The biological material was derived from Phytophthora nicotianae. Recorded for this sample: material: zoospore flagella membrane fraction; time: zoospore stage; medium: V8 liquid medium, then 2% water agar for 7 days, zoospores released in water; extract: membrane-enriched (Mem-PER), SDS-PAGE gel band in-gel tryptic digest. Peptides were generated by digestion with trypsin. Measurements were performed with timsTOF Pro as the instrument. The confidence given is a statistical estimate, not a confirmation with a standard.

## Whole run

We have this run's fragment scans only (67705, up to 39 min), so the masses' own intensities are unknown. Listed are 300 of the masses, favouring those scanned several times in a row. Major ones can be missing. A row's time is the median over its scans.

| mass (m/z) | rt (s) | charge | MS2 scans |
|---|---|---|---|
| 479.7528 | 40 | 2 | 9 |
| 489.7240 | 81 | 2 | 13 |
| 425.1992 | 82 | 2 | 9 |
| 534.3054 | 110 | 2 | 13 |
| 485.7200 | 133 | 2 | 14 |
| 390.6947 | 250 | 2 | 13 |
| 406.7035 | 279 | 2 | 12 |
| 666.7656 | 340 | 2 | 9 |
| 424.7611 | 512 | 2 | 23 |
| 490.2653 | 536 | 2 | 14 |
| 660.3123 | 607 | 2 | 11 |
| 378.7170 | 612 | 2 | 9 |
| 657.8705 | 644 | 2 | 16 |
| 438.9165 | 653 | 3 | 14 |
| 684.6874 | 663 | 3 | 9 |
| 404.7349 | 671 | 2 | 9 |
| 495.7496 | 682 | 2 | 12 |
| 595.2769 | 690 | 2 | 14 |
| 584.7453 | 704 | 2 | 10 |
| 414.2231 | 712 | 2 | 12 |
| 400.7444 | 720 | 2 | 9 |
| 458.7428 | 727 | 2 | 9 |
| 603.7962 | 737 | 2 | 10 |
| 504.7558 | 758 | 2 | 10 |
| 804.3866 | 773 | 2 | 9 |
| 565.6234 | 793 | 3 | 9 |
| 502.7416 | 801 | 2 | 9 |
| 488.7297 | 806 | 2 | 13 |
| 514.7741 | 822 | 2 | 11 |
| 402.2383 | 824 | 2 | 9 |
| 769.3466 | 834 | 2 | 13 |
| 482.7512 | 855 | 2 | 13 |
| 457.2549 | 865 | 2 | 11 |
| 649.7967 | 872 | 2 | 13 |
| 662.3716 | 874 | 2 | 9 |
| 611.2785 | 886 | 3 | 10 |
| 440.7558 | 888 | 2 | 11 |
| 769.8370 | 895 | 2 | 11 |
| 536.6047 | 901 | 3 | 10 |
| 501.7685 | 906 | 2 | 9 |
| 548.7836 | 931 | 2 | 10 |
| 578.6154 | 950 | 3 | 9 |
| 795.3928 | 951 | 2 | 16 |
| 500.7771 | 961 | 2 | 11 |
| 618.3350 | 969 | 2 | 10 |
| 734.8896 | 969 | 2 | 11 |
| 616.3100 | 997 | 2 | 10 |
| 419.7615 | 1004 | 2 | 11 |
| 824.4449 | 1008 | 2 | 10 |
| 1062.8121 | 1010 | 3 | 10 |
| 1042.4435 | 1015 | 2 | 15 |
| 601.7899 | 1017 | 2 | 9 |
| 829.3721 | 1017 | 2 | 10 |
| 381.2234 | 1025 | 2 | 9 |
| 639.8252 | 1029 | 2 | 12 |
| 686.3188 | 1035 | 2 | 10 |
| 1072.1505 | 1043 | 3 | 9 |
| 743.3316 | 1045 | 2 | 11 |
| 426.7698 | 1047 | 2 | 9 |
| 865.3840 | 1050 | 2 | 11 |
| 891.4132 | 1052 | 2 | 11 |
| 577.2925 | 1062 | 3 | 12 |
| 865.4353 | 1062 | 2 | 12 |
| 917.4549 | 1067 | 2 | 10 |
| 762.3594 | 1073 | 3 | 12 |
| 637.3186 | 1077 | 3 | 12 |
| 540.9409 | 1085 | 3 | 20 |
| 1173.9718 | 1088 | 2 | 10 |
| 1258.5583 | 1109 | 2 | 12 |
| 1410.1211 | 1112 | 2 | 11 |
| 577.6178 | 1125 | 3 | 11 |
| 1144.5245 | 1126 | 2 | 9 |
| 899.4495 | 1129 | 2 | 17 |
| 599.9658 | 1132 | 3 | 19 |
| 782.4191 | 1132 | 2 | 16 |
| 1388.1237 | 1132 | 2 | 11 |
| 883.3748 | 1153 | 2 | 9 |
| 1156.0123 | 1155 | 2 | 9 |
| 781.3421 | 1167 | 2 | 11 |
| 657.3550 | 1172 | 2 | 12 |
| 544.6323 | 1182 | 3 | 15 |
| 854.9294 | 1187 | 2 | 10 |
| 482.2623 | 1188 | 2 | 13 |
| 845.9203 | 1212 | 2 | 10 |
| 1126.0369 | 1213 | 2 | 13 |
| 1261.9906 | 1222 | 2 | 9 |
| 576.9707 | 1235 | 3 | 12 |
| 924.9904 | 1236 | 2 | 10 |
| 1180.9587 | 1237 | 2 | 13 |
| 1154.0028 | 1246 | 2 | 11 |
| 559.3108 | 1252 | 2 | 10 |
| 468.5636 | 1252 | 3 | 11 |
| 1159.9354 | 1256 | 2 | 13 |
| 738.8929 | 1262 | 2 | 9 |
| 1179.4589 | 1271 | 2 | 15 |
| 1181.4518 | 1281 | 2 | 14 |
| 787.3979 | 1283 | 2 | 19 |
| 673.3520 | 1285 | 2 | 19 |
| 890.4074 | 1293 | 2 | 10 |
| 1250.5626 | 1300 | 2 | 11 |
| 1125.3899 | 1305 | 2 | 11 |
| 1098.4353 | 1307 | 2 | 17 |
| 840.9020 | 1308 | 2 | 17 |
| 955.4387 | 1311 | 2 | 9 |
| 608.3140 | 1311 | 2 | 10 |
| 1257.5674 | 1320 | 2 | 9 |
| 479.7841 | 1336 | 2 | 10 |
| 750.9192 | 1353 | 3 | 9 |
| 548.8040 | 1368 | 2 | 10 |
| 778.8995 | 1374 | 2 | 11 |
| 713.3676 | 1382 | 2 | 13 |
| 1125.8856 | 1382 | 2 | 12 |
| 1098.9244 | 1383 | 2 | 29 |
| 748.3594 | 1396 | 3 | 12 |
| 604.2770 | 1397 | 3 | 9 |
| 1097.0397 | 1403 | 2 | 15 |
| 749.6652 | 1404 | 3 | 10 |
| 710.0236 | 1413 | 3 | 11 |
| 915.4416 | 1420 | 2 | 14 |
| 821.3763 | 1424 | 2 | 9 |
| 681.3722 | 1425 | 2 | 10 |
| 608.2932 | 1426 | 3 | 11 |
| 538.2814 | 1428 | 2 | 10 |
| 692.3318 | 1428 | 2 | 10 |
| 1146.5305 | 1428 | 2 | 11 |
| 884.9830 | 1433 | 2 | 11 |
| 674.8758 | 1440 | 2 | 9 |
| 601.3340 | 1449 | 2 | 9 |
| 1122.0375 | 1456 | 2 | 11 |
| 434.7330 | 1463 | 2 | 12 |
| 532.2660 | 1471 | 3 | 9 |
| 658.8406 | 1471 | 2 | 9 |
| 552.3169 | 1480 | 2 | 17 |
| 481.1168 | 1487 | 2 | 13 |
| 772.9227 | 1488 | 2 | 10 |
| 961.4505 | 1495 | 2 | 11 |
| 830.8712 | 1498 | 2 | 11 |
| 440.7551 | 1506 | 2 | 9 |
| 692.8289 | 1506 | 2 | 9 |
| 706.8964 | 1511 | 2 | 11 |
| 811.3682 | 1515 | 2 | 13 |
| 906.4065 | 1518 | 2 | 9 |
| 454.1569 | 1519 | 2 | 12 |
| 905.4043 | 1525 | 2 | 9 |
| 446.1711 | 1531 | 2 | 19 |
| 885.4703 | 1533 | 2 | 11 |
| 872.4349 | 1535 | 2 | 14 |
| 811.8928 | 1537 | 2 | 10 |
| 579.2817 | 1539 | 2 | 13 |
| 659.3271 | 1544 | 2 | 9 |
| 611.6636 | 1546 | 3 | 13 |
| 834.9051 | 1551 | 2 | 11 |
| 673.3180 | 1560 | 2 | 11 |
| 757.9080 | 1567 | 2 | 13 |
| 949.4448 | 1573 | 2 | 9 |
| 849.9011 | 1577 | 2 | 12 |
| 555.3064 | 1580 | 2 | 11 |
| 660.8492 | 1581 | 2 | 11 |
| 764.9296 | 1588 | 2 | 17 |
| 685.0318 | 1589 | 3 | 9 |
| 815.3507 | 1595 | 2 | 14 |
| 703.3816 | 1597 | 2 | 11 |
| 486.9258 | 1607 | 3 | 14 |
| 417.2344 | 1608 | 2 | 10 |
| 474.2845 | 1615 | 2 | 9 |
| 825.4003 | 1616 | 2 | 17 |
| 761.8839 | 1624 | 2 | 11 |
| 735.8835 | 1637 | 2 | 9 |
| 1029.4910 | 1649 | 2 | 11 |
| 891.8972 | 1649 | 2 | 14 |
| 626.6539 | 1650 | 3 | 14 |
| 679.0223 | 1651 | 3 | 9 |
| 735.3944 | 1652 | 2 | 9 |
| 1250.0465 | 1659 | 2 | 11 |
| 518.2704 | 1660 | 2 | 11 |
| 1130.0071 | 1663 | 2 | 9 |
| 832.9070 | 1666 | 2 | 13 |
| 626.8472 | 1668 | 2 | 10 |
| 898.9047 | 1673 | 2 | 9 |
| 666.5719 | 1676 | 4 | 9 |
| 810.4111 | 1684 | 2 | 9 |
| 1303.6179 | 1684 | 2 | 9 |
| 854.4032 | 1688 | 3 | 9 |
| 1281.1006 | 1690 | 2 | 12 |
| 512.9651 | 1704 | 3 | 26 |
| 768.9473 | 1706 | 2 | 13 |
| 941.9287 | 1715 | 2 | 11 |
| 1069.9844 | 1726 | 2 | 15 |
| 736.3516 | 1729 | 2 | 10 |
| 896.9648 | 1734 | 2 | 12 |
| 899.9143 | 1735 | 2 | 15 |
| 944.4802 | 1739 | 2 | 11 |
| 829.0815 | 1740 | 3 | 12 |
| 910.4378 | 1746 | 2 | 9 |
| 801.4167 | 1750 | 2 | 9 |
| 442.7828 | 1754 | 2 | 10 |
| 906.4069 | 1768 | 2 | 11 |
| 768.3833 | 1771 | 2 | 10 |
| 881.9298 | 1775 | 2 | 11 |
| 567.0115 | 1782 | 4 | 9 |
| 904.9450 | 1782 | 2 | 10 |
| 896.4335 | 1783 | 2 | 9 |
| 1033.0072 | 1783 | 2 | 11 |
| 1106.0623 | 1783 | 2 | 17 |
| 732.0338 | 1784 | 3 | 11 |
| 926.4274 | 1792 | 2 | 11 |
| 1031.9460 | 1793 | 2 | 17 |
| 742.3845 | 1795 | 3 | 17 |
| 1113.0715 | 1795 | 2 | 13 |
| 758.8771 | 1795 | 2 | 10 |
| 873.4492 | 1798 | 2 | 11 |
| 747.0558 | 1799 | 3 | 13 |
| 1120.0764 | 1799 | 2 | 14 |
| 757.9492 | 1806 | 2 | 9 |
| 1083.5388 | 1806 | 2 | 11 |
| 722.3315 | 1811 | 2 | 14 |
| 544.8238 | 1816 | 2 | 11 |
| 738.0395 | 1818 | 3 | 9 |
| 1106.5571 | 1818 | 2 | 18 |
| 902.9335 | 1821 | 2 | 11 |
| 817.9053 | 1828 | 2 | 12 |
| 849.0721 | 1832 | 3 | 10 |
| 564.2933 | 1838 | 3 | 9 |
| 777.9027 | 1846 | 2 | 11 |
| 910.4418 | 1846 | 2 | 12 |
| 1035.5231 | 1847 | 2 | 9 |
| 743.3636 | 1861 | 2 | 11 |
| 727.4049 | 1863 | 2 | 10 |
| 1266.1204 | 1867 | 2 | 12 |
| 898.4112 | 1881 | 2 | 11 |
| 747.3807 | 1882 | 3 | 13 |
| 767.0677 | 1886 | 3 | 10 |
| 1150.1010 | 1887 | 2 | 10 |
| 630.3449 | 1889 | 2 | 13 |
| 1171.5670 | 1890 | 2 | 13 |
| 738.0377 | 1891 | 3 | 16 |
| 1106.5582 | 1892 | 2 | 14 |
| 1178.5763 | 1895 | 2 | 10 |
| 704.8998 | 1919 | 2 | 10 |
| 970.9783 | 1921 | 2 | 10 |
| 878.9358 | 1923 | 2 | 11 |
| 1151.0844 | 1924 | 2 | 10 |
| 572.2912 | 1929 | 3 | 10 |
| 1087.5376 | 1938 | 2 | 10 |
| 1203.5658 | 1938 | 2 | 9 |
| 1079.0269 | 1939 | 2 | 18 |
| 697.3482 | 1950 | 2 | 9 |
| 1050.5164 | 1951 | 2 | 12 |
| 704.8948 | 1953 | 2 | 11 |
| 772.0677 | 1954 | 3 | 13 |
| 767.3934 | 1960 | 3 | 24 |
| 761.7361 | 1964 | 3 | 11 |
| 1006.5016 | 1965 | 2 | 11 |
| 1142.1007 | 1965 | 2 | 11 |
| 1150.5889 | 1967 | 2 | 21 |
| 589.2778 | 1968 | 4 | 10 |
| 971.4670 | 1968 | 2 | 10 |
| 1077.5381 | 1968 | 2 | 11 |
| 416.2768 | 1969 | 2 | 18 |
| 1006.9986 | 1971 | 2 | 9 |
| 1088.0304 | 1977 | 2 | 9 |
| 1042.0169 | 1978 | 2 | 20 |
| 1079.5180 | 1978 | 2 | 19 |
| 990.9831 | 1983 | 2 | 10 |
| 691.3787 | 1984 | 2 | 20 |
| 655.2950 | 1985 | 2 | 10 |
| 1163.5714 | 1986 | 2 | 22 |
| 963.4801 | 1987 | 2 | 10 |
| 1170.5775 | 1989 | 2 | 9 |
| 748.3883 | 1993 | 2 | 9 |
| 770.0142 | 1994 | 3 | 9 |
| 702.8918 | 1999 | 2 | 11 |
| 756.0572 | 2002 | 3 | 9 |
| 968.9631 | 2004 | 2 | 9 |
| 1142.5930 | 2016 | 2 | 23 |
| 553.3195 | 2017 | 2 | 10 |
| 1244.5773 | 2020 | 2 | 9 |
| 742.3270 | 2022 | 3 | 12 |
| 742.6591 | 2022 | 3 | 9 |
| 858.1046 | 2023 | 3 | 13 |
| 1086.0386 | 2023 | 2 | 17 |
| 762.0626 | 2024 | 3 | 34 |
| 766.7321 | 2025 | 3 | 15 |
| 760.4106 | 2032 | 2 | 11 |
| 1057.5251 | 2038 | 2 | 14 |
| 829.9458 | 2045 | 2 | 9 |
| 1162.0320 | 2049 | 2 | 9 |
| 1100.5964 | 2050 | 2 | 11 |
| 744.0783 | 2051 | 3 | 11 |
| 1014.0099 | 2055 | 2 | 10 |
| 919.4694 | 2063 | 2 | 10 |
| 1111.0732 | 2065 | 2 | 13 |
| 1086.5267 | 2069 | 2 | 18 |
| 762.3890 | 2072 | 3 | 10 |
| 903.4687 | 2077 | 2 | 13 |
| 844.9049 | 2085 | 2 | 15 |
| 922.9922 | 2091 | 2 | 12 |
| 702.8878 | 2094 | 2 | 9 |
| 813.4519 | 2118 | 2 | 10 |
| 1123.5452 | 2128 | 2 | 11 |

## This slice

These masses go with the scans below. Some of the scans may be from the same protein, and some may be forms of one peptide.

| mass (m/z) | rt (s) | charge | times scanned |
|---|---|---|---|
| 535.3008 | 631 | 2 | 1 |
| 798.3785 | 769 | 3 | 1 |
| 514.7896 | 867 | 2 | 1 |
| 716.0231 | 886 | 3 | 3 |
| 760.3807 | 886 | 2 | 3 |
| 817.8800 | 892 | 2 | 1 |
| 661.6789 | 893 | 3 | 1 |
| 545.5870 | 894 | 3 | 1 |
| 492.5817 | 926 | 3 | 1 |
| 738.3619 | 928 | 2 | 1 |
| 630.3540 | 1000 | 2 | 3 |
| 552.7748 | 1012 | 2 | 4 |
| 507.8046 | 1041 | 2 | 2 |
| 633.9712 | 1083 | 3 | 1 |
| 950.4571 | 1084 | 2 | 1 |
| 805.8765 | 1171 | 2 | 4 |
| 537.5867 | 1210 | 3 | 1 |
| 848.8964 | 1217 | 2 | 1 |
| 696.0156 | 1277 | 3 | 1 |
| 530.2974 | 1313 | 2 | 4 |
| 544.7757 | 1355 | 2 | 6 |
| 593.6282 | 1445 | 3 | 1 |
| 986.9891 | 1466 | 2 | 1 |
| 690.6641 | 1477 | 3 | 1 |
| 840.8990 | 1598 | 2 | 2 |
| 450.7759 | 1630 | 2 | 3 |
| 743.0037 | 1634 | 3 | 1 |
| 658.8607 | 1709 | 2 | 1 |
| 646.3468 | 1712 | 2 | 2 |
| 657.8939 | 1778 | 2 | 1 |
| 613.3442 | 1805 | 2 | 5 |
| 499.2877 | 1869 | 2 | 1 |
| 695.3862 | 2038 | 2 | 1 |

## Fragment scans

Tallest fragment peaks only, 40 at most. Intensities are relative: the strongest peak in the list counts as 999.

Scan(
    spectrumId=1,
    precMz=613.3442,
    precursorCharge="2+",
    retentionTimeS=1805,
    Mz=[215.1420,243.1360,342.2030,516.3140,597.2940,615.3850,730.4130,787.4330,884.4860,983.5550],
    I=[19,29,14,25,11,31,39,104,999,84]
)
Suggested sequence: ELVPGDVVEIR (prob. 99%)
From: P-type Ca(2+) transporter (L917_13045, W2KRL9)
Matched peaks:
y(4): 516.3140
y(5): 615.3850
y(6): 730.4130
y(7): 787.4330
y(8): 884.4860
y(9): 983.5550
b(2): 243.1360
b(3): 342.2030
a(2): 215.1420
int PGDVVE: 597.2940

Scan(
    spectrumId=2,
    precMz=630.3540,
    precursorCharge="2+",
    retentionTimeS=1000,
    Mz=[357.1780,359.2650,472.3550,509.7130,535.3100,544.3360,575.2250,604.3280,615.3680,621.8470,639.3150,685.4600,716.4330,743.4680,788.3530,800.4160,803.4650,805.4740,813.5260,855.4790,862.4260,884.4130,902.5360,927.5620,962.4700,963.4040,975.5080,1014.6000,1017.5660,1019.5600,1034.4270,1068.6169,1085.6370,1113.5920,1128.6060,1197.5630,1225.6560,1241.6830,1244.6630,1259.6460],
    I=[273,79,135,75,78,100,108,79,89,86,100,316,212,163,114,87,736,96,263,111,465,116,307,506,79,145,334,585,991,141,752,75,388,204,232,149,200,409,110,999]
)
Suggested sequence: SSASNQNVLLVK (prob. 99%)
From: P-type Ca(2+) transporter (L917_13045, W2KRL9)
Matched peaks:
y(3): 359.2650
y(4): 472.3550
y(6): 685.4600
y(7): 813.5260
y(8): 927.5620
y(9): 1014.6000
y(10): 1085.6370
b(8): 788.3530
b(11): 1113.5920
y(10)-NH3: 1068.6169
b(9)-NH3: 884.4130
prec-NH3++: 621.8470
Probable co-eluting peptide: LQDVSTAGVVAAK/2 at m/z 629.85, with b(3) 357.1780, y(8) 716.4330, y(9) 803.4650, y(10) 902.5360, y(11) 1017.5660

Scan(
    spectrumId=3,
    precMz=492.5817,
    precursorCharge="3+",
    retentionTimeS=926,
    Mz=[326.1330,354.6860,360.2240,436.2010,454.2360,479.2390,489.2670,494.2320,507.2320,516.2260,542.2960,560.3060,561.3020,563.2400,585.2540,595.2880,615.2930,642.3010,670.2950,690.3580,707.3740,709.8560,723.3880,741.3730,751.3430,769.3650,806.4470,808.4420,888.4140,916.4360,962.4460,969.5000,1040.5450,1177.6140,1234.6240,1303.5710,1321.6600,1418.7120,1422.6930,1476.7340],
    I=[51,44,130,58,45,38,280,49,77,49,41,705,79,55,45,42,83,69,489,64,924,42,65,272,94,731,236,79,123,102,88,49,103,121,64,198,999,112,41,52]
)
Suggested sequence: GPSGHAYVFAEVNK (prob. 99%)
From: Mitochondrial import inner membrane translocase subunit Tim21 (AM587_10007507, A0A0W8CAJ2)
Matched peaks:
y(3): 360.2240
y(4): 489.2670
y(5): 560.3060
y(6): 707.3740
y(7): 806.4470
y(8): 969.5000
y(9): 1040.5450
y(10): 1177.6140
y(11): 1234.6240
y(12): 1321.6600
y(13): 1418.7120
y(13)++: 709.8560
b(5): 436.2010
b(6): 507.2320
b(7): 670.2950
b(8): 769.3650
b(9): 916.4360
b(10)++: 494.2320
y(5)-H2O: 542.2960
y(6)-NH3: 690.3580
b(8)-H2O: 751.3430
a(6): 479.2390
a(7): 642.3010
a(8): 741.3730

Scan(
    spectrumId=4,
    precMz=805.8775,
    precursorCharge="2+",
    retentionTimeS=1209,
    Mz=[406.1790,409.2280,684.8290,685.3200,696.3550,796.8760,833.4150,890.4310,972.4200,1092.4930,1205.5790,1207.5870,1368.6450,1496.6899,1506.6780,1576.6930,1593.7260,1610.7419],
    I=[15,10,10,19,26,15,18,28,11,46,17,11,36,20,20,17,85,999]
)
Suggested sequence: NQYLSDGHGMVFSR (prob. 99%)
From: P-type Ca(2+) transporter (L917_13045, W2KRL9)
Matched peaks:
y(3): 409.2280
y(6): 696.3550
y(7): 833.4150
y(8): 890.4310
y(10): 1092.4930
y(11): 1205.5790
y(12): 1368.6450
y(12)++: 684.8290
y(13): 1496.6899
b(3): 406.1790
b(9): 972.4200
prec-H2O++: 796.8760
prec: 1610.7419

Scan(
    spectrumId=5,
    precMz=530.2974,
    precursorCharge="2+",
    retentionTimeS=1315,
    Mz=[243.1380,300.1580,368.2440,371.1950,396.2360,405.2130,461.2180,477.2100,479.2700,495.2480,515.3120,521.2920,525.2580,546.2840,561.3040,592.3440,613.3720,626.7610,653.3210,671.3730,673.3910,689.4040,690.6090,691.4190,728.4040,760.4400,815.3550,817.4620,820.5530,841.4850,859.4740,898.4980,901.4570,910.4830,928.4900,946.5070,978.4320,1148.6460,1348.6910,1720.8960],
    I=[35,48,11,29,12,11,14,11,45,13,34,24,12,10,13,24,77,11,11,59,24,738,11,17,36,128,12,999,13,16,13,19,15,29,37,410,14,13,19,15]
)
Suggested sequence: IEGAPLGQFK (prob. 99%)
From: P-type Ca(2+) transporter (L917_13045, W2KRL9)
Matched peaks:
y(4): 479.2700
y(5): 592.3440
y(6): 689.4040
y(7): 760.4400
y(8): 817.4620
y(9): 946.5070
b(2): 243.1380
b(3): 300.1580
b(4): 371.1950
y(3)-NH3: 405.2130
y(9)-H2O: 928.4900
prec-H2O++: 521.2920

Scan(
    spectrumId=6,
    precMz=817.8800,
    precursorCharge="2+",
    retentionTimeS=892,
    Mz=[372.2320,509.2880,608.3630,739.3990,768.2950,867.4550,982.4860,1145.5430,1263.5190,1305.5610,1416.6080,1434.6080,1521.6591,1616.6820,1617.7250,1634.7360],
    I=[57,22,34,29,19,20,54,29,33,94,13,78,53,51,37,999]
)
Suggested sequence: LSEC[+57.0215]YDQMVHPQK (prob. 90%)
From: AAA+ ATPase domain-containing protein (L914_01425, W2P5Z3)
Matched peaks:
y(3): 372.2320
y(4): 509.2880
y(5): 608.3630
y(6): 739.3990
y(7): 867.4550
y(8): 982.4860
y(9): 1145.5430
y(10): 1305.5610
y(11): 1434.6080
y(12): 1521.6591
b(6): 768.2950
b(10): 1263.5190
y(11)-H2O: 1416.6080
prec: 1634.7360

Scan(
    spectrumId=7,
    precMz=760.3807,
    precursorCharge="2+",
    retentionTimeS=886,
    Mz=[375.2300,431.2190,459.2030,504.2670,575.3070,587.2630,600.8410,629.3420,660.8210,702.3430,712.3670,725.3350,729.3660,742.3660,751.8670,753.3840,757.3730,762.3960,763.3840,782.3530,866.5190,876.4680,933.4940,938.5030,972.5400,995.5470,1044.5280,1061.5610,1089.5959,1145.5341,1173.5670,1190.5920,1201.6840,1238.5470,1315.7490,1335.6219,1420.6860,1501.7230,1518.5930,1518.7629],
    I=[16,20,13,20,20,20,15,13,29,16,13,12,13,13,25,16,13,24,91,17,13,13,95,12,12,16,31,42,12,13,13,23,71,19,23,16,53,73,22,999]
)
Suggested sequence: VTEEQGLSTAEVEK (prob. 99%)
From: P-type Ca(2+) transporter (L917_13045, W2KRL9)
Matched peaks:
y(3): 375.2300
y(4): 504.2670
y(5): 575.3070
y(7): 763.3840
y(8): 876.4680
y(9): 933.4940
y(10): 1061.5610
y(11): 1190.5920
y(13): 1420.6860
b(4): 459.2030
b(5): 587.2630
b(7): 757.3730
b(11): 1145.5341
y(10)-NH3: 1044.5280
y(11)-NH3: 1173.5670
y(13)-NH3++: 702.3430
prec-NH3++: 751.8670

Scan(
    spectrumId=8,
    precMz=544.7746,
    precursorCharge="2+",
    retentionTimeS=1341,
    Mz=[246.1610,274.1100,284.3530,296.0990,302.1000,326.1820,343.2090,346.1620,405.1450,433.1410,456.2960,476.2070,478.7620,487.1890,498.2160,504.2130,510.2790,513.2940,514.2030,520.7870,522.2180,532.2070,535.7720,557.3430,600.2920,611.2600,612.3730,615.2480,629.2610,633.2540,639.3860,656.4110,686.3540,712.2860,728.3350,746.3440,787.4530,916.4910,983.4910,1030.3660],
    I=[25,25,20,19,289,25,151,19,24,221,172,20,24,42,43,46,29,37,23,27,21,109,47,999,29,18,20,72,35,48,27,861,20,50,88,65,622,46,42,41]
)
Suggested sequence: DGEMVTLPAR (prob. 99%)
From: P-type Ca(2+) transporter (L917_13045, W2KRL9)
Matched peaks:
y(3): 343.2090
y(4): 456.2960
y(5): 557.3430
y(6): 656.4110
y(7): 787.4530
y(8): 916.4910
b(3): 302.1000
b(4): 433.1410
b(5): 532.2070
b(6): 633.2540
b(7): 746.3440
y(3)-NH3: 326.1820
y(6)-NH3: 639.3860
b(5)-H2O: 514.2030
b(6)-H2O: 615.2480
b(7)-H2O: 728.3350
a(4): 405.1450
a(5): 504.2130
prec-H2O++: 535.7720

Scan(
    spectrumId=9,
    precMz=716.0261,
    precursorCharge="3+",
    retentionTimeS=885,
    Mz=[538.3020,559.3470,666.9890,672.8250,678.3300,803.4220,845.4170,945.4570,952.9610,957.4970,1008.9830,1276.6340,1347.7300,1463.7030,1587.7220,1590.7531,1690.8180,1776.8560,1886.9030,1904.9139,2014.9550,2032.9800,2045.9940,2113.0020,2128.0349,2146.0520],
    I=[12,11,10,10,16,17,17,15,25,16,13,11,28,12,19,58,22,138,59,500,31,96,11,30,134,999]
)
Suggested sequence: IQQSVQDASKEEEDTPLTK (prob. 90%)
From: P-type Ca(2+) transporter (L917_13045, W2KRL9)
Matched peaks:
y(5): 559.3470
y(7): 803.4220
y(11): 1276.6340
y(14): 1590.7531
y(15)++: 845.4170
y(16): 1776.8560
y(17): 1904.9139
y(17)++: 952.9610
y(18): 2032.9800
y(18)+++: 678.3300
b(14): 1587.7220
y(17)-H2O: 1886.9030
y(18)-H2O: 2014.9550
b(5)-H2O: 538.3020
prec: 2146.0520

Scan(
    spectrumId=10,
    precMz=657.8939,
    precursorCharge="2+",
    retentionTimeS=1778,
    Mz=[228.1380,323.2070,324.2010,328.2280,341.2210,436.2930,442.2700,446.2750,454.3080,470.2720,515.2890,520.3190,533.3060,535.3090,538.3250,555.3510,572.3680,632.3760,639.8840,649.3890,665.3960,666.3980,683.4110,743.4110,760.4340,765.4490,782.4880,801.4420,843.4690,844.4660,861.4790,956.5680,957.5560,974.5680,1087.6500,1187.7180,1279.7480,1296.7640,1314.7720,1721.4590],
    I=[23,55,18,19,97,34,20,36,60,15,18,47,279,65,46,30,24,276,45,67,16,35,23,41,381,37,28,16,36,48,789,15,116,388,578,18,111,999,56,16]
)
Suggested sequence: QVLLTQVSSLAR (prob. 99%)
From: P-type Ca(2+) transporter (L917_13045, W2KRL9)
Matched peaks:
y(4): 446.2750
y(5): 533.3060
y(6): 632.3760
y(7): 760.4340
y(8): 861.4790
y(9): 974.5680
y(10): 1087.6500
b(2): 228.1380
b(3): 341.2210
b(4): 454.3080
b(5): 555.3510
b(6): 683.4110
b(7): 782.4880
y(5)-H2O: 515.2890
y(7)-NH3: 743.4110
y(8)-H2O: 843.4690
y(8)-NH3: 844.4660
y(9)-H2O: 956.5680
y(9)-NH3: 957.5560
b(3)-H2O: 323.2070
b(4)-H2O: 436.2930
b(5)-NH3: 538.3250
b(6)-H2O: 665.3960
b(7)-NH3: 765.4490
prec-NH3++: 649.3890
prec: 1314.7720
int LTQV: 442.2700

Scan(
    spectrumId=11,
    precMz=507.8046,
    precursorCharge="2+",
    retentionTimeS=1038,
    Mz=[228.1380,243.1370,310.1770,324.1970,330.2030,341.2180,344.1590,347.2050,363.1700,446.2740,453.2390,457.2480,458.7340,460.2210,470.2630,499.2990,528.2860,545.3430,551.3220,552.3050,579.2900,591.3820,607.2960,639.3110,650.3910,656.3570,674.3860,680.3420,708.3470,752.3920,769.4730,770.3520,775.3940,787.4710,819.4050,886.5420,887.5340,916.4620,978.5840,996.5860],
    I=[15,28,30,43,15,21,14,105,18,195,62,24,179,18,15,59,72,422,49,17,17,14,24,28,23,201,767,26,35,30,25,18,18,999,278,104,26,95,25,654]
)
Suggested sequence: QVIEVVATR (prob. 99%)
From: AAA+ ATPase domain-containing protein (L914_01425, W2P5Z3)
Matched peaks:
y(3): 347.2050
y(4): 446.2740
y(5): 545.3430
y(6): 674.3860
y(7): 787.4710
y(8): 886.5420
b(2): 228.1380
b(3): 341.2180
b(4): 470.2630
b(3)-NH3: 324.1970
b(4)-NH3: 453.2390
b(5)-H2O: 551.3220
b(5)-NH3: 552.3050
b(6)-H2O: 650.3910
int IE: 243.1370

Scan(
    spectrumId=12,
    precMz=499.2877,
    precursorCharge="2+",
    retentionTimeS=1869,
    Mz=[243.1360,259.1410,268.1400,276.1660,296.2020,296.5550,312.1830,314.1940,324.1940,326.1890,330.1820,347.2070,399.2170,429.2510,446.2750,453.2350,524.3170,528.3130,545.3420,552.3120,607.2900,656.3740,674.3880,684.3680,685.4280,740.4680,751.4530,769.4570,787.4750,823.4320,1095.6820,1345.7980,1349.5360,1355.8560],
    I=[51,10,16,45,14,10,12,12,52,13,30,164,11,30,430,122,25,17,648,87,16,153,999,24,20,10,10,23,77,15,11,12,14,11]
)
Relative to scan 11, the neutral mass is about 17.03 Da lighter. Recurring here: that scan's y(3), y(4), y(5), y(6) and y(7). Moved by the same mass: scan 11's b(4) to 453.2350.
Suggested sequence: [-17.0265]-QVIEVVATR (prob. 99%)
From: AAA+ ATPase domain-containing protein (L914_01425, W2P5Z3)
Matched peaks:
y(2): 276.1660
y(3): 347.2070
y(4): 446.2750
y(5): 545.3420
y(6): 674.3880
y(7): 787.4750
b(3): 324.1940
b(4): 453.2350
b(5): 552.3120
y(2)-NH3: 259.1410
y(3)-NH3: 330.1820
y(4)-NH3: 429.2510
y(5)-NH3: 528.3130
y(6)-H2O: 656.3740
y(7)-H2O: 769.4570
a(3): 296.2020
int IE: 243.1360

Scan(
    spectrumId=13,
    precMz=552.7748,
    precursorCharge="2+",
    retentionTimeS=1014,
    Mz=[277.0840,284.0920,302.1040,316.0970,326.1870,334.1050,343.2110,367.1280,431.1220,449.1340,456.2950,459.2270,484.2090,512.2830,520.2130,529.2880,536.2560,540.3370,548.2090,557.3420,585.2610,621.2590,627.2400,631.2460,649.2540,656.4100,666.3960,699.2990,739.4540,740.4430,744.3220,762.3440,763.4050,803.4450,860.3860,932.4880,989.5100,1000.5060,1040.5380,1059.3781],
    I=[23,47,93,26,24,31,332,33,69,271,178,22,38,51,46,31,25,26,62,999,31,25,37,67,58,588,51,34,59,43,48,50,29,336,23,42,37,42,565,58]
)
Relative to scan 8, the neutral mass is about 16.00 Da heavier. The peaks in common include scan 8's b(3), y(3), y(4), y(5) and y(6). Shifted by that mass: scan 8's b(4) to 449.1340, b(5) to 548.2090, b(6) to 649.2540, b(7) to 762.3440, y(7) to 803.4450.
Suggested sequence: DGEM[+15.9949]VTLPAR (prob. 99%)
From: P-type Ca(2+) transporter (L917_13045, W2KRL9)
Matched peaks:
y(3): 343.2110
y(4): 456.2950
y(5): 557.3420
y(6): 656.4100
y(7): 803.4450
y(8): 932.4880
y(9): 989.5100
b(3): 302.1040
b(4): 449.1340
b(5): 548.2090
b(6): 649.2540
b(7): 762.3440
y(3)-NH3: 326.1870
y(7)-CH4SO: 739.4540
b(3)-H2O: 284.0920
b(4)-H2O: 431.1220
b(5)-CH4SO: 484.2090
b(6)-H2O: 631.2460
b(7)-H2O: 744.3220
a(5): 520.2130
a(6): 621.2590
int EM[+15.9949]: 277.0840
int GEM[+15.9949]-H2O: 316.0970
int GEM[+15.9949]: 334.1050

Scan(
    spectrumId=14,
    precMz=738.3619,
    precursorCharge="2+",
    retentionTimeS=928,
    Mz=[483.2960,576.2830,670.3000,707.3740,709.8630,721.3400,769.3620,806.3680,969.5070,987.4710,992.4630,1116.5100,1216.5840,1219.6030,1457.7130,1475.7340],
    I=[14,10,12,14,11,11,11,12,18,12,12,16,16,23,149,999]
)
Same neutral mass as scan 3, in a different charge state and at about the same time. Recurring here: scan 3's b(7), b(8), y(6), y(8) and y(13)++.
Suggested sequence: GPSGHAYVFAEVNK (prob. 90%)
From: Mitochondrial import inner membrane translocase subunit Tim21 (AM587_10007507, A0A0W8CAJ2)
Matched peaks:
y(6): 707.3740
y(8): 969.5070
y(13)++: 709.8630
b(7): 670.3000
b(8): 769.3620
b(10): 987.4710
b(11): 1116.5100
prec: 1475.7340

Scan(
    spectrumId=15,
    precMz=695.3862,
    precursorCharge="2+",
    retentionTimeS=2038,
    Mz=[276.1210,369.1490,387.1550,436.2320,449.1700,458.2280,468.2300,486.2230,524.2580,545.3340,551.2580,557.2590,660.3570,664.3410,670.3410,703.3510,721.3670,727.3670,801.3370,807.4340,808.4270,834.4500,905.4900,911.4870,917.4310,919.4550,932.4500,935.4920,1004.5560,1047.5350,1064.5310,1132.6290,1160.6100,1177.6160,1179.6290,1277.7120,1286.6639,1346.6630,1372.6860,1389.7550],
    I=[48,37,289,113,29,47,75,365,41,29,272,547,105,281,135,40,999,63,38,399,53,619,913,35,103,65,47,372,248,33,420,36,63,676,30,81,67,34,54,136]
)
Suggested sequence: LVLEQFDDALVK (prob. 99%)
From: P-type Ca(2+) transporter (L917_13045, W2KRL9)
Matched peaks:
y(5): 545.3340
y(6): 660.3570
y(7): 807.4340
y(8): 935.4920
y(9): 1064.5310
y(10): 1177.6160
y(9)-NH3++: 524.2580
int FDDA: 449.1700

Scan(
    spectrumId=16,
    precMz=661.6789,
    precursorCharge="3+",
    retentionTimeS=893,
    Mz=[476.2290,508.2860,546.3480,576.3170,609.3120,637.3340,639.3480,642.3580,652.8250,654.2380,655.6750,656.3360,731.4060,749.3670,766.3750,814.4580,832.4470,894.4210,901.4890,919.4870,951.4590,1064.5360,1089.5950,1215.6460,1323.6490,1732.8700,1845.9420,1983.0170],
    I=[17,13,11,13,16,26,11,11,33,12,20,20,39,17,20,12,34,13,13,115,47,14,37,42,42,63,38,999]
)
Suggested sequence: HLGVTEEQGLSTAEVEKR (prob. 99%)
From: P-type Ca(2+) transporter (L917_13045, W2KRL9)
Matched peaks:
y(6): 731.4060
y(7): 832.4470
y(8): 919.4870
y(10): 1089.5950
y(16): 1732.8700
y(17): 1845.9420
b(5): 508.2860
b(6): 637.3340
b(7): 766.3750
b(8): 894.4210
b(9): 951.4590
b(9)++: 476.2290
b(10): 1064.5360
b(13): 1323.6490
y(5)-H2O: 642.3580
y(7)-H2O: 814.4580
y(8)-H2O: 901.4890
prec-H2O+++: 655.6750
prec: 1983.0170

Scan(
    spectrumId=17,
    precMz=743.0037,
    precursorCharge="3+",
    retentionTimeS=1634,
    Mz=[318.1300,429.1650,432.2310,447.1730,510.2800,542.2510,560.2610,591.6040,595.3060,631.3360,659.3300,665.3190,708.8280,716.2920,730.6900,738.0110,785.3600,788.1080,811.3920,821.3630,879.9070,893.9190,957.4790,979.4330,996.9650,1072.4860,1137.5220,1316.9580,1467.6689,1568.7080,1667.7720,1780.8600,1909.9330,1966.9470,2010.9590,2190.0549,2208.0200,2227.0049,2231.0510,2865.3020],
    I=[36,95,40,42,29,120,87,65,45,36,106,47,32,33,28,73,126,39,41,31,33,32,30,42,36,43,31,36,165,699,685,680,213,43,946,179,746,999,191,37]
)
Suggested sequence: SETELVTYDVEGHTYAPMGK (prob. 90%)
From: P-type Ca(2+) transporter (L917_13045, W2KRL9)
Matched peaks:
y(4): 432.2310
y(13): 1467.6689
y(14): 1568.7080
y(15): 1667.7720
y(16): 1780.8600
y(17): 1909.9330
y(18): 2010.9590
b(3): 318.1300
b(4): 447.1730
b(5): 560.2610
b(6): 659.3300
b(10): 1137.5220
y(10)-H2O: 1072.4860
y(18)-H2O++: 996.9650
b(4)-H2O: 429.1650
b(5)-H2O: 542.2510
a(6): 631.3360

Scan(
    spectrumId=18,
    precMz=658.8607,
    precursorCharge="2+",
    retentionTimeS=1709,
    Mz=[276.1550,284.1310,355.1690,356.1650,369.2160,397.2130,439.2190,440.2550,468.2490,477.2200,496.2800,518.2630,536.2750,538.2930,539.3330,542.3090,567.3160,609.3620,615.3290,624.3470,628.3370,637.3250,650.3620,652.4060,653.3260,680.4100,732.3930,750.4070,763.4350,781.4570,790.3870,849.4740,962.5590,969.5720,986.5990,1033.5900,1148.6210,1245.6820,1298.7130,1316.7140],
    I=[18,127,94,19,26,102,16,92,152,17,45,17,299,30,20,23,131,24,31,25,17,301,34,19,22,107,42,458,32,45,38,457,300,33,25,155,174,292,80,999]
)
Suggested sequence: APDALVLTPYEK (prob. 99%)
From: Mitochondrial import inner membrane translocase subunit Tim21 (AM587_10007507, A0A0W8CAJ2)
Matched peaks:
y(2): 276.1550
y(3): 439.2190
y(4): 536.2750
y(5): 637.3250
y(6): 750.4070
y(7): 849.4740
y(8): 962.5590
y(9): 1033.5900
y(10): 1148.6210
y(11): 1245.6820
b(5): 468.2490
b(6): 567.3160
b(7): 680.4100
b(8): 781.4570
y(4)-H2O: 518.2630
y(6)-H2O: 732.3930
b(8)-H2O: 763.4350
a(5): 440.2550
a(7): 652.4060
prec: 1316.7140
int PDAL: 397.2130
int PDALV: 496.2800
int PDALVL: 609.3620

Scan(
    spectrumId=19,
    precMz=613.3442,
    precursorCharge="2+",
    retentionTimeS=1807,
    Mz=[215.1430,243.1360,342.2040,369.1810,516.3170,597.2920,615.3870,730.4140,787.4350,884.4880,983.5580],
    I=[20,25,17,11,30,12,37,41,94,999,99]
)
The same precursor as scan 1 and at about the same time. The peaks in common include that scan's b(2), b(3), y(4), y(5), y(6), y(7), y(8) and y(9).
Suggested sequence: ELVPGDVVEIR (prob. 99%)
From: P-type Ca(2+) transporter (L917_13045, W2KRL9)
Matched peaks:
y(4): 516.3170
y(5): 615.3870
y(6): 730.4140
y(7): 787.4350
y(8): 884.4880
y(9): 983.5580
b(2): 243.1360
b(3): 342.2040
a(2): 215.1430
int VPGD: 369.1810
int PGDVVE: 597.2920

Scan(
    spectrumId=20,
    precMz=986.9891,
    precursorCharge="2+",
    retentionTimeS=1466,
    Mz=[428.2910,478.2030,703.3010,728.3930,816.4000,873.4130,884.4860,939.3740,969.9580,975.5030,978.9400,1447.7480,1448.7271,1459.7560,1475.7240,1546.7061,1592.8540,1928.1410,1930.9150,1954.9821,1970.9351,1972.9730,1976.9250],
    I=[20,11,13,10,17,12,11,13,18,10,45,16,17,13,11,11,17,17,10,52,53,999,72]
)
Suggested sequence: QLGEVAAM[+15.9949]TGDGVNDAPALK (prob. 60%)
From: P-type Ca(2+) transporter (L917_13045, W2KRL9), if the peptide is right
Matched peaks:
y(4): 428.2910
y(7): 728.3930
y(9): 884.4860
b(8): 816.4000
prec: 1972.9730

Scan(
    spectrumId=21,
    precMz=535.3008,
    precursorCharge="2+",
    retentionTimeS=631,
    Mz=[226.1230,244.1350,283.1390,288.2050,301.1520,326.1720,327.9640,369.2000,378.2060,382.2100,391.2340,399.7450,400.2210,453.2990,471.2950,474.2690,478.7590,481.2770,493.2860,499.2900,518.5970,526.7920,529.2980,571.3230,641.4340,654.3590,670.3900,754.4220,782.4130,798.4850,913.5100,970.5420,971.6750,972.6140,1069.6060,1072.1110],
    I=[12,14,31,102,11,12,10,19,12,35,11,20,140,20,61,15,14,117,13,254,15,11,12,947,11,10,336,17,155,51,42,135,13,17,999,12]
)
Suggested sequence: VGDKVPADLR (prob. 90%)
From: P-type Ca(2+) transporter (L917_13045, W2KRL9)
Matched peaks:
y(2): 288.2050
y(4): 474.2690
y(5): 571.3230
y(6): 670.3900
y(7): 798.4850
y(7)++: 399.7450
y(8): 913.5100
y(9): 970.5420
b(4): 400.2210
b(5): 499.2900
b(8): 782.4130
y(7)-NH3++: 391.2340
b(4)-H2O: 382.2100
b(5)-H2O: 481.2770
a(5): 471.2950
prec-NH3++: 526.7920
prec: 1069.6060
int GDK: 301.1520

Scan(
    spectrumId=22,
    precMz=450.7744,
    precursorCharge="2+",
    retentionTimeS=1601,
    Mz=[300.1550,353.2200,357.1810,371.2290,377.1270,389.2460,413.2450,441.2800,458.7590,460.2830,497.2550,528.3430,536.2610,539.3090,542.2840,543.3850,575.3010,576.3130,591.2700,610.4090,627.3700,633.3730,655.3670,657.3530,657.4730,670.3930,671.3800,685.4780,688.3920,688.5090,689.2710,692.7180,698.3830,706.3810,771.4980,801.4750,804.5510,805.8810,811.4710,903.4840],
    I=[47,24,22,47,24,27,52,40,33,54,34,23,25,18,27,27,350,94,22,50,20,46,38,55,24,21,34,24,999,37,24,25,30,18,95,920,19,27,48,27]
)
Suggested sequence: VLLDALEK (prob. 99%)
From: USP domain-containing protein (L915_18737, W2FUQ7)
Matched peaks:
y(3): 389.2460
y(4): 460.2830
y(5): 575.3010
y(6): 688.3920
y(7): 801.4750
b(4): 441.2800
y(3)-H2O: 371.2290
y(6)-H2O: 670.3930
int LDA: 300.1550
int LLDA: 413.2450

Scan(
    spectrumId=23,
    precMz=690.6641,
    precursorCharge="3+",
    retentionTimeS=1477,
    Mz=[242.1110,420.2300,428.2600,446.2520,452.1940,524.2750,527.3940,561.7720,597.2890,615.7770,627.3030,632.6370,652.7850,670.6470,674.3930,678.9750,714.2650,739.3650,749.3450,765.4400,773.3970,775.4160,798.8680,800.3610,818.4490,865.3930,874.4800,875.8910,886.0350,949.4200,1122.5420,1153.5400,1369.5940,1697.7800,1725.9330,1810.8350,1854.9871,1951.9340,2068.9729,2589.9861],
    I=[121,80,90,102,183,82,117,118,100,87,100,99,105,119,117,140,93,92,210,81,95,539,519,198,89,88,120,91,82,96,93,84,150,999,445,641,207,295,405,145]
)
Suggested sequence: TGTLTTNEMSC[+57.0215]VTFSHVGK (prob. 90%)
From: P-type Ca(2+) transporter (L917_13045, W2KRL9)
Matched peaks:
y(7): 775.4160
y(8): 874.4800
y(14)++: 798.8680
y(15): 1697.7800
y(16): 1810.8350
b(9): 949.4200
y(18)-NH3: 1951.9340
b(3)-H2O: 242.1110
b(16)-NH3++: 875.8910

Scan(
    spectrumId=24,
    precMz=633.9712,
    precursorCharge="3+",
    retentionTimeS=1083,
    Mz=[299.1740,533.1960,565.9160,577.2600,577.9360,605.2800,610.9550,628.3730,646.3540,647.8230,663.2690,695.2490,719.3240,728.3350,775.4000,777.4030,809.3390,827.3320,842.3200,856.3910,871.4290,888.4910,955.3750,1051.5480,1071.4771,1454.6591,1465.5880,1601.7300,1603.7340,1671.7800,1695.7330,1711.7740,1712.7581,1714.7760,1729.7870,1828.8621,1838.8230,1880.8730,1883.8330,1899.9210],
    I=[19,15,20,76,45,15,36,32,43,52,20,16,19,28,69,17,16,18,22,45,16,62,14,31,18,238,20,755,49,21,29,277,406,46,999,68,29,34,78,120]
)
Suggested sequence: AVQFC[+57.0215]NEYLEEQNKK (prob. 99%)
From: P-type Ca(2+) transporter (L917_13045, W2KRL9)
Matched peaks:
y(5): 646.3540
y(6): 775.4000
y(7): 888.4910
y(8): 1051.5480
y(10)++: 647.8230
y(11): 1454.6591
y(12): 1601.7300
y(13): 1729.7870
y(14): 1828.8621
b(3): 299.1740
y(11)-NH3++: 719.3240
y(13)-H2O: 1711.7740
y(13)-NH3: 1712.7581
y(13)-H2O++: 856.3910

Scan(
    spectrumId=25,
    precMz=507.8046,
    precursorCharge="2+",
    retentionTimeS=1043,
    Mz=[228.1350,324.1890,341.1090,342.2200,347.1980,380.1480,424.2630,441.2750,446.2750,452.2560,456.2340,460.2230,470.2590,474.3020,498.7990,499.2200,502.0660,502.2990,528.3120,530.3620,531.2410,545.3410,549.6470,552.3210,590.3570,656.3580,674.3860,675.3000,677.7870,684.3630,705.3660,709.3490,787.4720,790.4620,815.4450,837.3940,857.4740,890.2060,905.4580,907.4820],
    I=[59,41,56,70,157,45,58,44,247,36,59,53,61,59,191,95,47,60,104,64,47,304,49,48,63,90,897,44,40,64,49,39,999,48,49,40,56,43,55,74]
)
The same precursor as scan 11 and at about the same time. Recurring here: that scan's b(2), b(4), y(3), y(4), y(5), y(6) and y(7).
Suggested sequence: QVIEVVATR (prob. 99%)
From: AAA+ ATPase domain-containing protein (L914_01425, W2P5Z3)
Matched peaks:
y(3): 347.1980
y(4): 446.2750
y(5): 545.3410
y(6): 674.3860
y(7): 787.4720
b(2): 228.1350
b(4): 470.2590
y(5)-NH3: 528.3120
b(3)-NH3: 324.1890
b(4)-H2O: 452.2560
prec-H2O++: 498.7990
int VIEV: 441.2750

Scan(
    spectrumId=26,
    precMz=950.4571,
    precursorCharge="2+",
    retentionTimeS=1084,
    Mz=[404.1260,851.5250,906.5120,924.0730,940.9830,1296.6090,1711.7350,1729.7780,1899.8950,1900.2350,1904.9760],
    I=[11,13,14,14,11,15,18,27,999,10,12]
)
Suggested sequence: AVQFC[+57.0215]NEYLEEQNKK (prob. 60%)
From: P-type Ca(2+) transporter (L917_13045, W2KRL9), if the peptide is right
Matched peaks:
y(13): 1729.7780
prec: 1899.8950

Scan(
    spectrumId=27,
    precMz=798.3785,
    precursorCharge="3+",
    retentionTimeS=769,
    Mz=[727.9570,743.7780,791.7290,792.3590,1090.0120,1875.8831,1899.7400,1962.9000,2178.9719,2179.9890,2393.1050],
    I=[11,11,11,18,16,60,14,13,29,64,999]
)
Suggested sequence: TLSESPTQTSDVSPSADEETRR (prob. 60%)
From: TOG domain-containing protein (L915_19421, W2FSL2), if the peptide is right
Matched peaks:
y(17): 1875.8831
y(18): 1962.9000
y(20): 2178.9719
y(20)++: 1090.0120
prec-H2O+++: 792.3590
prec: 2393.1050
y(20) iso1: 2179.9890

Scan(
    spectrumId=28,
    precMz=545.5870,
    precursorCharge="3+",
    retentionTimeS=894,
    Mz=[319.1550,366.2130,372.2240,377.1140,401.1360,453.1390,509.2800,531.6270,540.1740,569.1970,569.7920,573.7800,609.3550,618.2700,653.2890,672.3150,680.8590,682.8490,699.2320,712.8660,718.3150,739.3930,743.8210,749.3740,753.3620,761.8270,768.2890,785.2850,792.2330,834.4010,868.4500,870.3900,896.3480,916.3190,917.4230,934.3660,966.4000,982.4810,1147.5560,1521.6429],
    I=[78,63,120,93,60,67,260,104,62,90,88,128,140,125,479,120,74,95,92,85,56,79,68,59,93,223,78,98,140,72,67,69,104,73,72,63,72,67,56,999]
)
The same neutral mass as scan 6, at another charge and at about the same time. The peaks in common include scan 6's b(6), y(3), y(4), y(6), y(8) and y(12).
Suggested sequence: LSEC[+57.0215]YDQMVHPQK (prob. 99%)
From: AAA+ ATPase domain-containing protein (L914_01425, W2P5Z3)
Matched peaks:
y(3): 372.2240
y(4): 509.2800
y(6): 739.3930
y(8): 982.4810
y(10)++: 653.2890
y(12): 1521.6429
b(6): 768.2890
b(7): 896.3480
int SEC[+57.0215]: 377.1140
int SEC[+57.0215]Y: 540.1740

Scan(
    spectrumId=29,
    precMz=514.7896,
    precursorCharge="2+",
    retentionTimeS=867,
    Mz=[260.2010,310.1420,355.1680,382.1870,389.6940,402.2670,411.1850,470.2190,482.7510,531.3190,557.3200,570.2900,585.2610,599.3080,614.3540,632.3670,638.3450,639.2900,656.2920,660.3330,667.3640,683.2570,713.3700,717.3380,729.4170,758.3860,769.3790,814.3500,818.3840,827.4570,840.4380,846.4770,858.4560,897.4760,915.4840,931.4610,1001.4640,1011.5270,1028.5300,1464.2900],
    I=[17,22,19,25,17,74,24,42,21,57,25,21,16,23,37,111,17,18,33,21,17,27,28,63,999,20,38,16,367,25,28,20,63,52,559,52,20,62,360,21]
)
Suggested sequence: IGEPTEAALK (prob. 99%)
From: P-type Ca(2+) transporter (L917_13045, W2KRL9)
Matched peaks:
y(2): 260.2010
y(4): 402.2670
y(5): 531.3190
y(6): 632.3670
y(7): 729.4170
y(8): 858.4560
y(9): 915.4840
b(8): 769.3790
y(6)-H2O: 614.3540
y(8)-H2O: 840.4380
y(9)-H2O: 897.4760

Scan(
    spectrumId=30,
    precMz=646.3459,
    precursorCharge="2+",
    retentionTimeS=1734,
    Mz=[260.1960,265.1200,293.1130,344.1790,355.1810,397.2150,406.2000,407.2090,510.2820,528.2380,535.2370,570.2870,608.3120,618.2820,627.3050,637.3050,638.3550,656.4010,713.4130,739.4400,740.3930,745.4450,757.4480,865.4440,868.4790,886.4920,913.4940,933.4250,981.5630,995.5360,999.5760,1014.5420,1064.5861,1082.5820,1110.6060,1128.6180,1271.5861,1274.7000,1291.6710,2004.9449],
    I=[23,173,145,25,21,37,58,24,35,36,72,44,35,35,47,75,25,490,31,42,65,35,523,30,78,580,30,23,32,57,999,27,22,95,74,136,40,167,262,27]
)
Suggested sequence: YELETPEAVLK (prob. 99%)
From: P-type Ca(2+) transporter (L917_13045, W2KRL9)
Matched peaks:
y(2): 260.1960
y(6): 656.4010
y(7): 757.4480
y(8): 886.4920
y(9): 999.5760
y(10): 1128.6180
b(2): 293.1130
b(3): 406.2000
b(4): 535.2370
b(8): 933.4250
y(7)-H2O: 739.4400
y(8)-H2O: 868.4790
y(9)-H2O: 981.5630
y(10)-H2O: 1110.6060
b(5)-H2O: 618.2820
a(2): 265.1200

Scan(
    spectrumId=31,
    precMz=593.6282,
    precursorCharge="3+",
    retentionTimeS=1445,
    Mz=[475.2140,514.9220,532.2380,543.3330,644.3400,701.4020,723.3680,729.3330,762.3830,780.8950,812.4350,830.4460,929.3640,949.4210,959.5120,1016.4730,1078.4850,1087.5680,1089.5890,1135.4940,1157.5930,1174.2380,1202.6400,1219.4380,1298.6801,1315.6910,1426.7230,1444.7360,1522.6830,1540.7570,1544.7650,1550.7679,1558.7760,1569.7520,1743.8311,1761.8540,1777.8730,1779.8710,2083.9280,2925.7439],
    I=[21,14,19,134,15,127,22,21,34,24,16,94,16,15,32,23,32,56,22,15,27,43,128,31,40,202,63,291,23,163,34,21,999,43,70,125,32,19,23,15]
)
Suggested sequence: GYNELDKEEGTPLWK (prob. 99%)
From: P-type Ca(2+) transporter (L917_13045, W2KRL9)
Matched peaks:
y(4): 543.3330
y(6): 701.4020
y(7): 830.4460
y(9): 1087.5680
y(11): 1315.6910
y(12): 1444.7360
y(13): 1558.7760
b(8): 949.4210
b(8)++: 475.2140
b(9): 1078.4850
b(10): 1135.4940
y(7)-H2O: 812.4350
y(11)-NH3: 1298.6801
y(12)-H2O: 1426.7230
y(13)-H2O: 1540.7570

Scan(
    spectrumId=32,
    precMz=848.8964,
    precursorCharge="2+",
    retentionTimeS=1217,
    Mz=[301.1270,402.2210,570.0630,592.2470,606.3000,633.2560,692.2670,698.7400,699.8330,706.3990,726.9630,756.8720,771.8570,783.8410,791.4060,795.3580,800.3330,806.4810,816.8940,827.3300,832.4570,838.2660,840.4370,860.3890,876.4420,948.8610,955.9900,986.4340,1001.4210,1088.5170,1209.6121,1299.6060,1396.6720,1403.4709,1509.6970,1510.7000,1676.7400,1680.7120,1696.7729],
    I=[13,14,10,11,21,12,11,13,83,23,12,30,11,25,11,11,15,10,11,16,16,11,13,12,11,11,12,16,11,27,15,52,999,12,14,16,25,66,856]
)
Suggested sequence: WNPPNPDVM[+15.9949]TQPER (prob. 90%)
From: AAA+ ATPase domain-containing protein (L914_01425, W2P5Z3)
Matched peaks:
y(9): 1088.5170
y(11): 1299.6060
y(12): 1396.6720
y(13): 1510.7000
b(2): 301.1270
b(5)-NH3: 592.2470
prec-CH4SO++: 816.8940
prec: 1696.7729

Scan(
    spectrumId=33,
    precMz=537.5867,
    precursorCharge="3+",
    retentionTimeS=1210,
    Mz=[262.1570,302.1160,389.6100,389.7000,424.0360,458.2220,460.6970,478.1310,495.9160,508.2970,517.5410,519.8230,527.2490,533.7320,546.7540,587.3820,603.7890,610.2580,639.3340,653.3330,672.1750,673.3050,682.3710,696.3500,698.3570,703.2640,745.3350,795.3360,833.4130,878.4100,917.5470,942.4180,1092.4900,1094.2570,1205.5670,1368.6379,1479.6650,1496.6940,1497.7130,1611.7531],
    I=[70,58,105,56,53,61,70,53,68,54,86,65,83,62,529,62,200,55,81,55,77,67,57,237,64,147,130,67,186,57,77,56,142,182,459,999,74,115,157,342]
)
The same neutral mass as scan 4, in a different charge state and at about the same time. Shared peaks include scan 4's y(6), y(7), y(10), y(11), y(12) and y(13).
Suggested sequence: NQYLSDGHGMVFSR (prob. 99%)
From: P-type Ca(2+) transporter (L917_13045, W2KRL9)
Matched peaks:
y(4): 508.2970
y(5): 639.3340
y(6): 696.3500
y(7): 833.4130
y(10): 1092.4900
y(10)++: 546.7540
y(11): 1205.5670
y(12): 1368.6379
y(13): 1496.6940
y(13)-NH3: 1479.6650

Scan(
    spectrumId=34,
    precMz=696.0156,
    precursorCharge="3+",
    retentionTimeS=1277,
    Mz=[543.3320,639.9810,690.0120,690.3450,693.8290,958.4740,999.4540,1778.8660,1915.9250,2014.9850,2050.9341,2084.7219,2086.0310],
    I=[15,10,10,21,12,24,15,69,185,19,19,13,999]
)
Suggested sequence: AVHGYNELDKEEGTPLWK (prob. 90%)
From: P-type Ca(2+) transporter (L917_13045, W2KRL9)
Matched peaks:
y(4): 543.3320
y(15): 1778.8660
y(16): 1915.9250
y(16)++: 958.4740
y(17): 2014.9850
b(9): 999.4540
prec-H2O+++: 690.0120
prec-NH3+++: 690.3450
prec: 2086.0310

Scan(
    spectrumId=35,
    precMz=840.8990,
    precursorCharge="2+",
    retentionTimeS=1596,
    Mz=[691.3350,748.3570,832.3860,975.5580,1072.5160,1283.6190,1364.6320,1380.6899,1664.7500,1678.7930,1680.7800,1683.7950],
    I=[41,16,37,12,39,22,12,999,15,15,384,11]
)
Suggested sequence: WNPPNPDVMTQPER (prob. 60%)
From: AAA+ ATPase domain-containing protein (L914_01425, W2P5Z3), if the peptide is right
Matched peaks:
y(9): 1072.5160
y(11): 1283.6190
prec-NH3++: 832.3860
prec: 1680.7800

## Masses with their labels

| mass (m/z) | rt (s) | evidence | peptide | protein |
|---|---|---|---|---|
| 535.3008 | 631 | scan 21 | VGDKVPADLR | P-type Ca(2+) transporter (W2KRL9) |
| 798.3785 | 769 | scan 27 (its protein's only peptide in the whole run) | TLSESPTQTSDVSPSADEETRR (uncertain) | TOG domain-containing protein (W2FSL2), if the peptide is right (rests on one peptide) |
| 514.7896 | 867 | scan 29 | IGEPTEAALK | P-type Ca(2+) transporter (W2KRL9) |
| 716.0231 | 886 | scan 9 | IQQSVQDASKEEEDTPLTK | P-type Ca(2+) transporter (W2KRL9) |
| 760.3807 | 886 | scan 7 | VTEEQGLSTAEVEK | P-type Ca(2+) transporter (W2KRL9) |
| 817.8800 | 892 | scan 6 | LSEC[+57.0215]YDQMVHPQK | AAA+ ATPase domain-containing protein (W2P5Z3) |
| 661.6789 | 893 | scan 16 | HLGVTEEQGLSTAEVEKR | P-type Ca(2+) transporter (W2KRL9) |
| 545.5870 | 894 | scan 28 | LSEC[+57.0215]YDQMVHPQK | AAA+ ATPase domain-containing protein (W2P5Z3) |
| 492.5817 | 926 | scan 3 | GPSGHAYVFAEVNK | Mitochondrial import inner membrane translocase subunit Tim21 (A0A0W8CAJ2) |
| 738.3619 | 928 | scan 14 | GPSGHAYVFAEVNK | Mitochondrial import inner membrane translocase subunit Tim21 (A0A0W8CAJ2) |
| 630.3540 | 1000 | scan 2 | SSASNQNVLLVK | P-type Ca(2+) transporter (W2KRL9) |
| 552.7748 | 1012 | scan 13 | DGEM[+15.9949]VTLPAR | P-type Ca(2+) transporter (W2KRL9) |
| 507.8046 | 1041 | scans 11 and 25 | QVIEVVATR | AAA+ ATPase domain-containing protein (W2P5Z3) |
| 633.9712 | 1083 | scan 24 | AVQFC[+57.0215]NEYLEEQNKK | P-type Ca(2+) transporter (W2KRL9) |
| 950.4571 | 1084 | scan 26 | AVQFC[+57.0215]NEYLEEQNKK (uncertain) | P-type Ca(2+) transporter (W2KRL9), if the peptide is right |
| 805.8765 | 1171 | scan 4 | NQYLSDGHGMVFSR | P-type Ca(2+) transporter (W2KRL9) |
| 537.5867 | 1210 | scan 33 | NQYLSDGHGMVFSR | P-type Ca(2+) transporter (W2KRL9) |
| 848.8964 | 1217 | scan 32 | WNPPNPDVM[+15.9949]TQPER | AAA+ ATPase domain-containing protein (W2P5Z3) |
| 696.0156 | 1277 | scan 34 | AVHGYNELDKEEGTPLWK | P-type Ca(2+) transporter (W2KRL9) |
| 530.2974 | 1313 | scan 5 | IEGAPLGQFK | P-type Ca(2+) transporter (W2KRL9) |
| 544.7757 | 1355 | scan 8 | DGEMVTLPAR | P-type Ca(2+) transporter (W2KRL9) |
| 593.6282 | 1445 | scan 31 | GYNELDKEEGTPLWK | P-type Ca(2+) transporter (W2KRL9) |
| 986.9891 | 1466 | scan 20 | QLGEVAAM[+15.9949]TGDGVNDAPALK (uncertain) | P-type Ca(2+) transporter (W2KRL9), if the peptide is right |
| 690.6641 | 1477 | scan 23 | TGTLTTNEMSC[+57.0215]VTFSHVGK | P-type Ca(2+) transporter (W2KRL9) |
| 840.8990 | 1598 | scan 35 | WNPPNPDVMTQPER (uncertain) | AAA+ ATPase domain-containing protein (W2P5Z3), if the peptide is right |
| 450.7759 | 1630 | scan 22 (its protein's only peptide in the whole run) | VLLDALEK | USP domain-containing protein (W2FUQ7) (rests on one peptide) |
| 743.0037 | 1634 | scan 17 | SETELVTYDVEGHTYAPMGK | P-type Ca(2+) transporter (W2KRL9) |
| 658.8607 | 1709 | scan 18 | APDALVLTPYEK | Mitochondrial import inner membrane translocase subunit Tim21 (A0A0W8CAJ2) |
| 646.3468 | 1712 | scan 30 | YELETPEAVLK | P-type Ca(2+) transporter (W2KRL9) |
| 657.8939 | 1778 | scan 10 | QVLLTQVSSLAR | P-type Ca(2+) transporter (W2KRL9) |
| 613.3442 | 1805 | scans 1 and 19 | ELVPGDVVEIR | P-type Ca(2+) transporter (W2KRL9) |
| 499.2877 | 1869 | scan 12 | [-17.0265]-QVIEVVATR | AAA+ ATPase domain-containing protein (W2P5Z3) |
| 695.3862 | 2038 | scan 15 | LVLEQFDDALVK | P-type Ca(2+) transporter (W2KRL9) |

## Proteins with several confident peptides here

- Scans 1, 2, 4, 5, 7, 8, 9, 10, 13, 15, 16, 17, 19, 21, 23, 24, 29, 30, 31, 33 and 34: 18 peptides of P-type Ca(2+) transporter (L917_13045, W2KRL9). These scans cover residues 8-36, 38-67, 136-166, 238-256, 357-405, 432-441, 470-484, 514-525, 554-565 and 686-699 of its 1045 residues. Scans 20 and 26 may belong here too.
- Scans 3, 14 and 18: 2 peptides of Mitochondrial import inner membrane translocase subunit Tim21 (AM587_10007507, A0A0W8CAJ2). These scans cover residues 58-69 and 169-182 of its 229 residues.
- Scans 6, 11, 12, 25, 28 and 32: 3 peptides of AAA+ ATPase domain-containing protein (L914_01425, W2P5Z3). These scans cover residues 53-65, 71-79 and 90-103 of its 922 residues. Scan 35 may belong here too.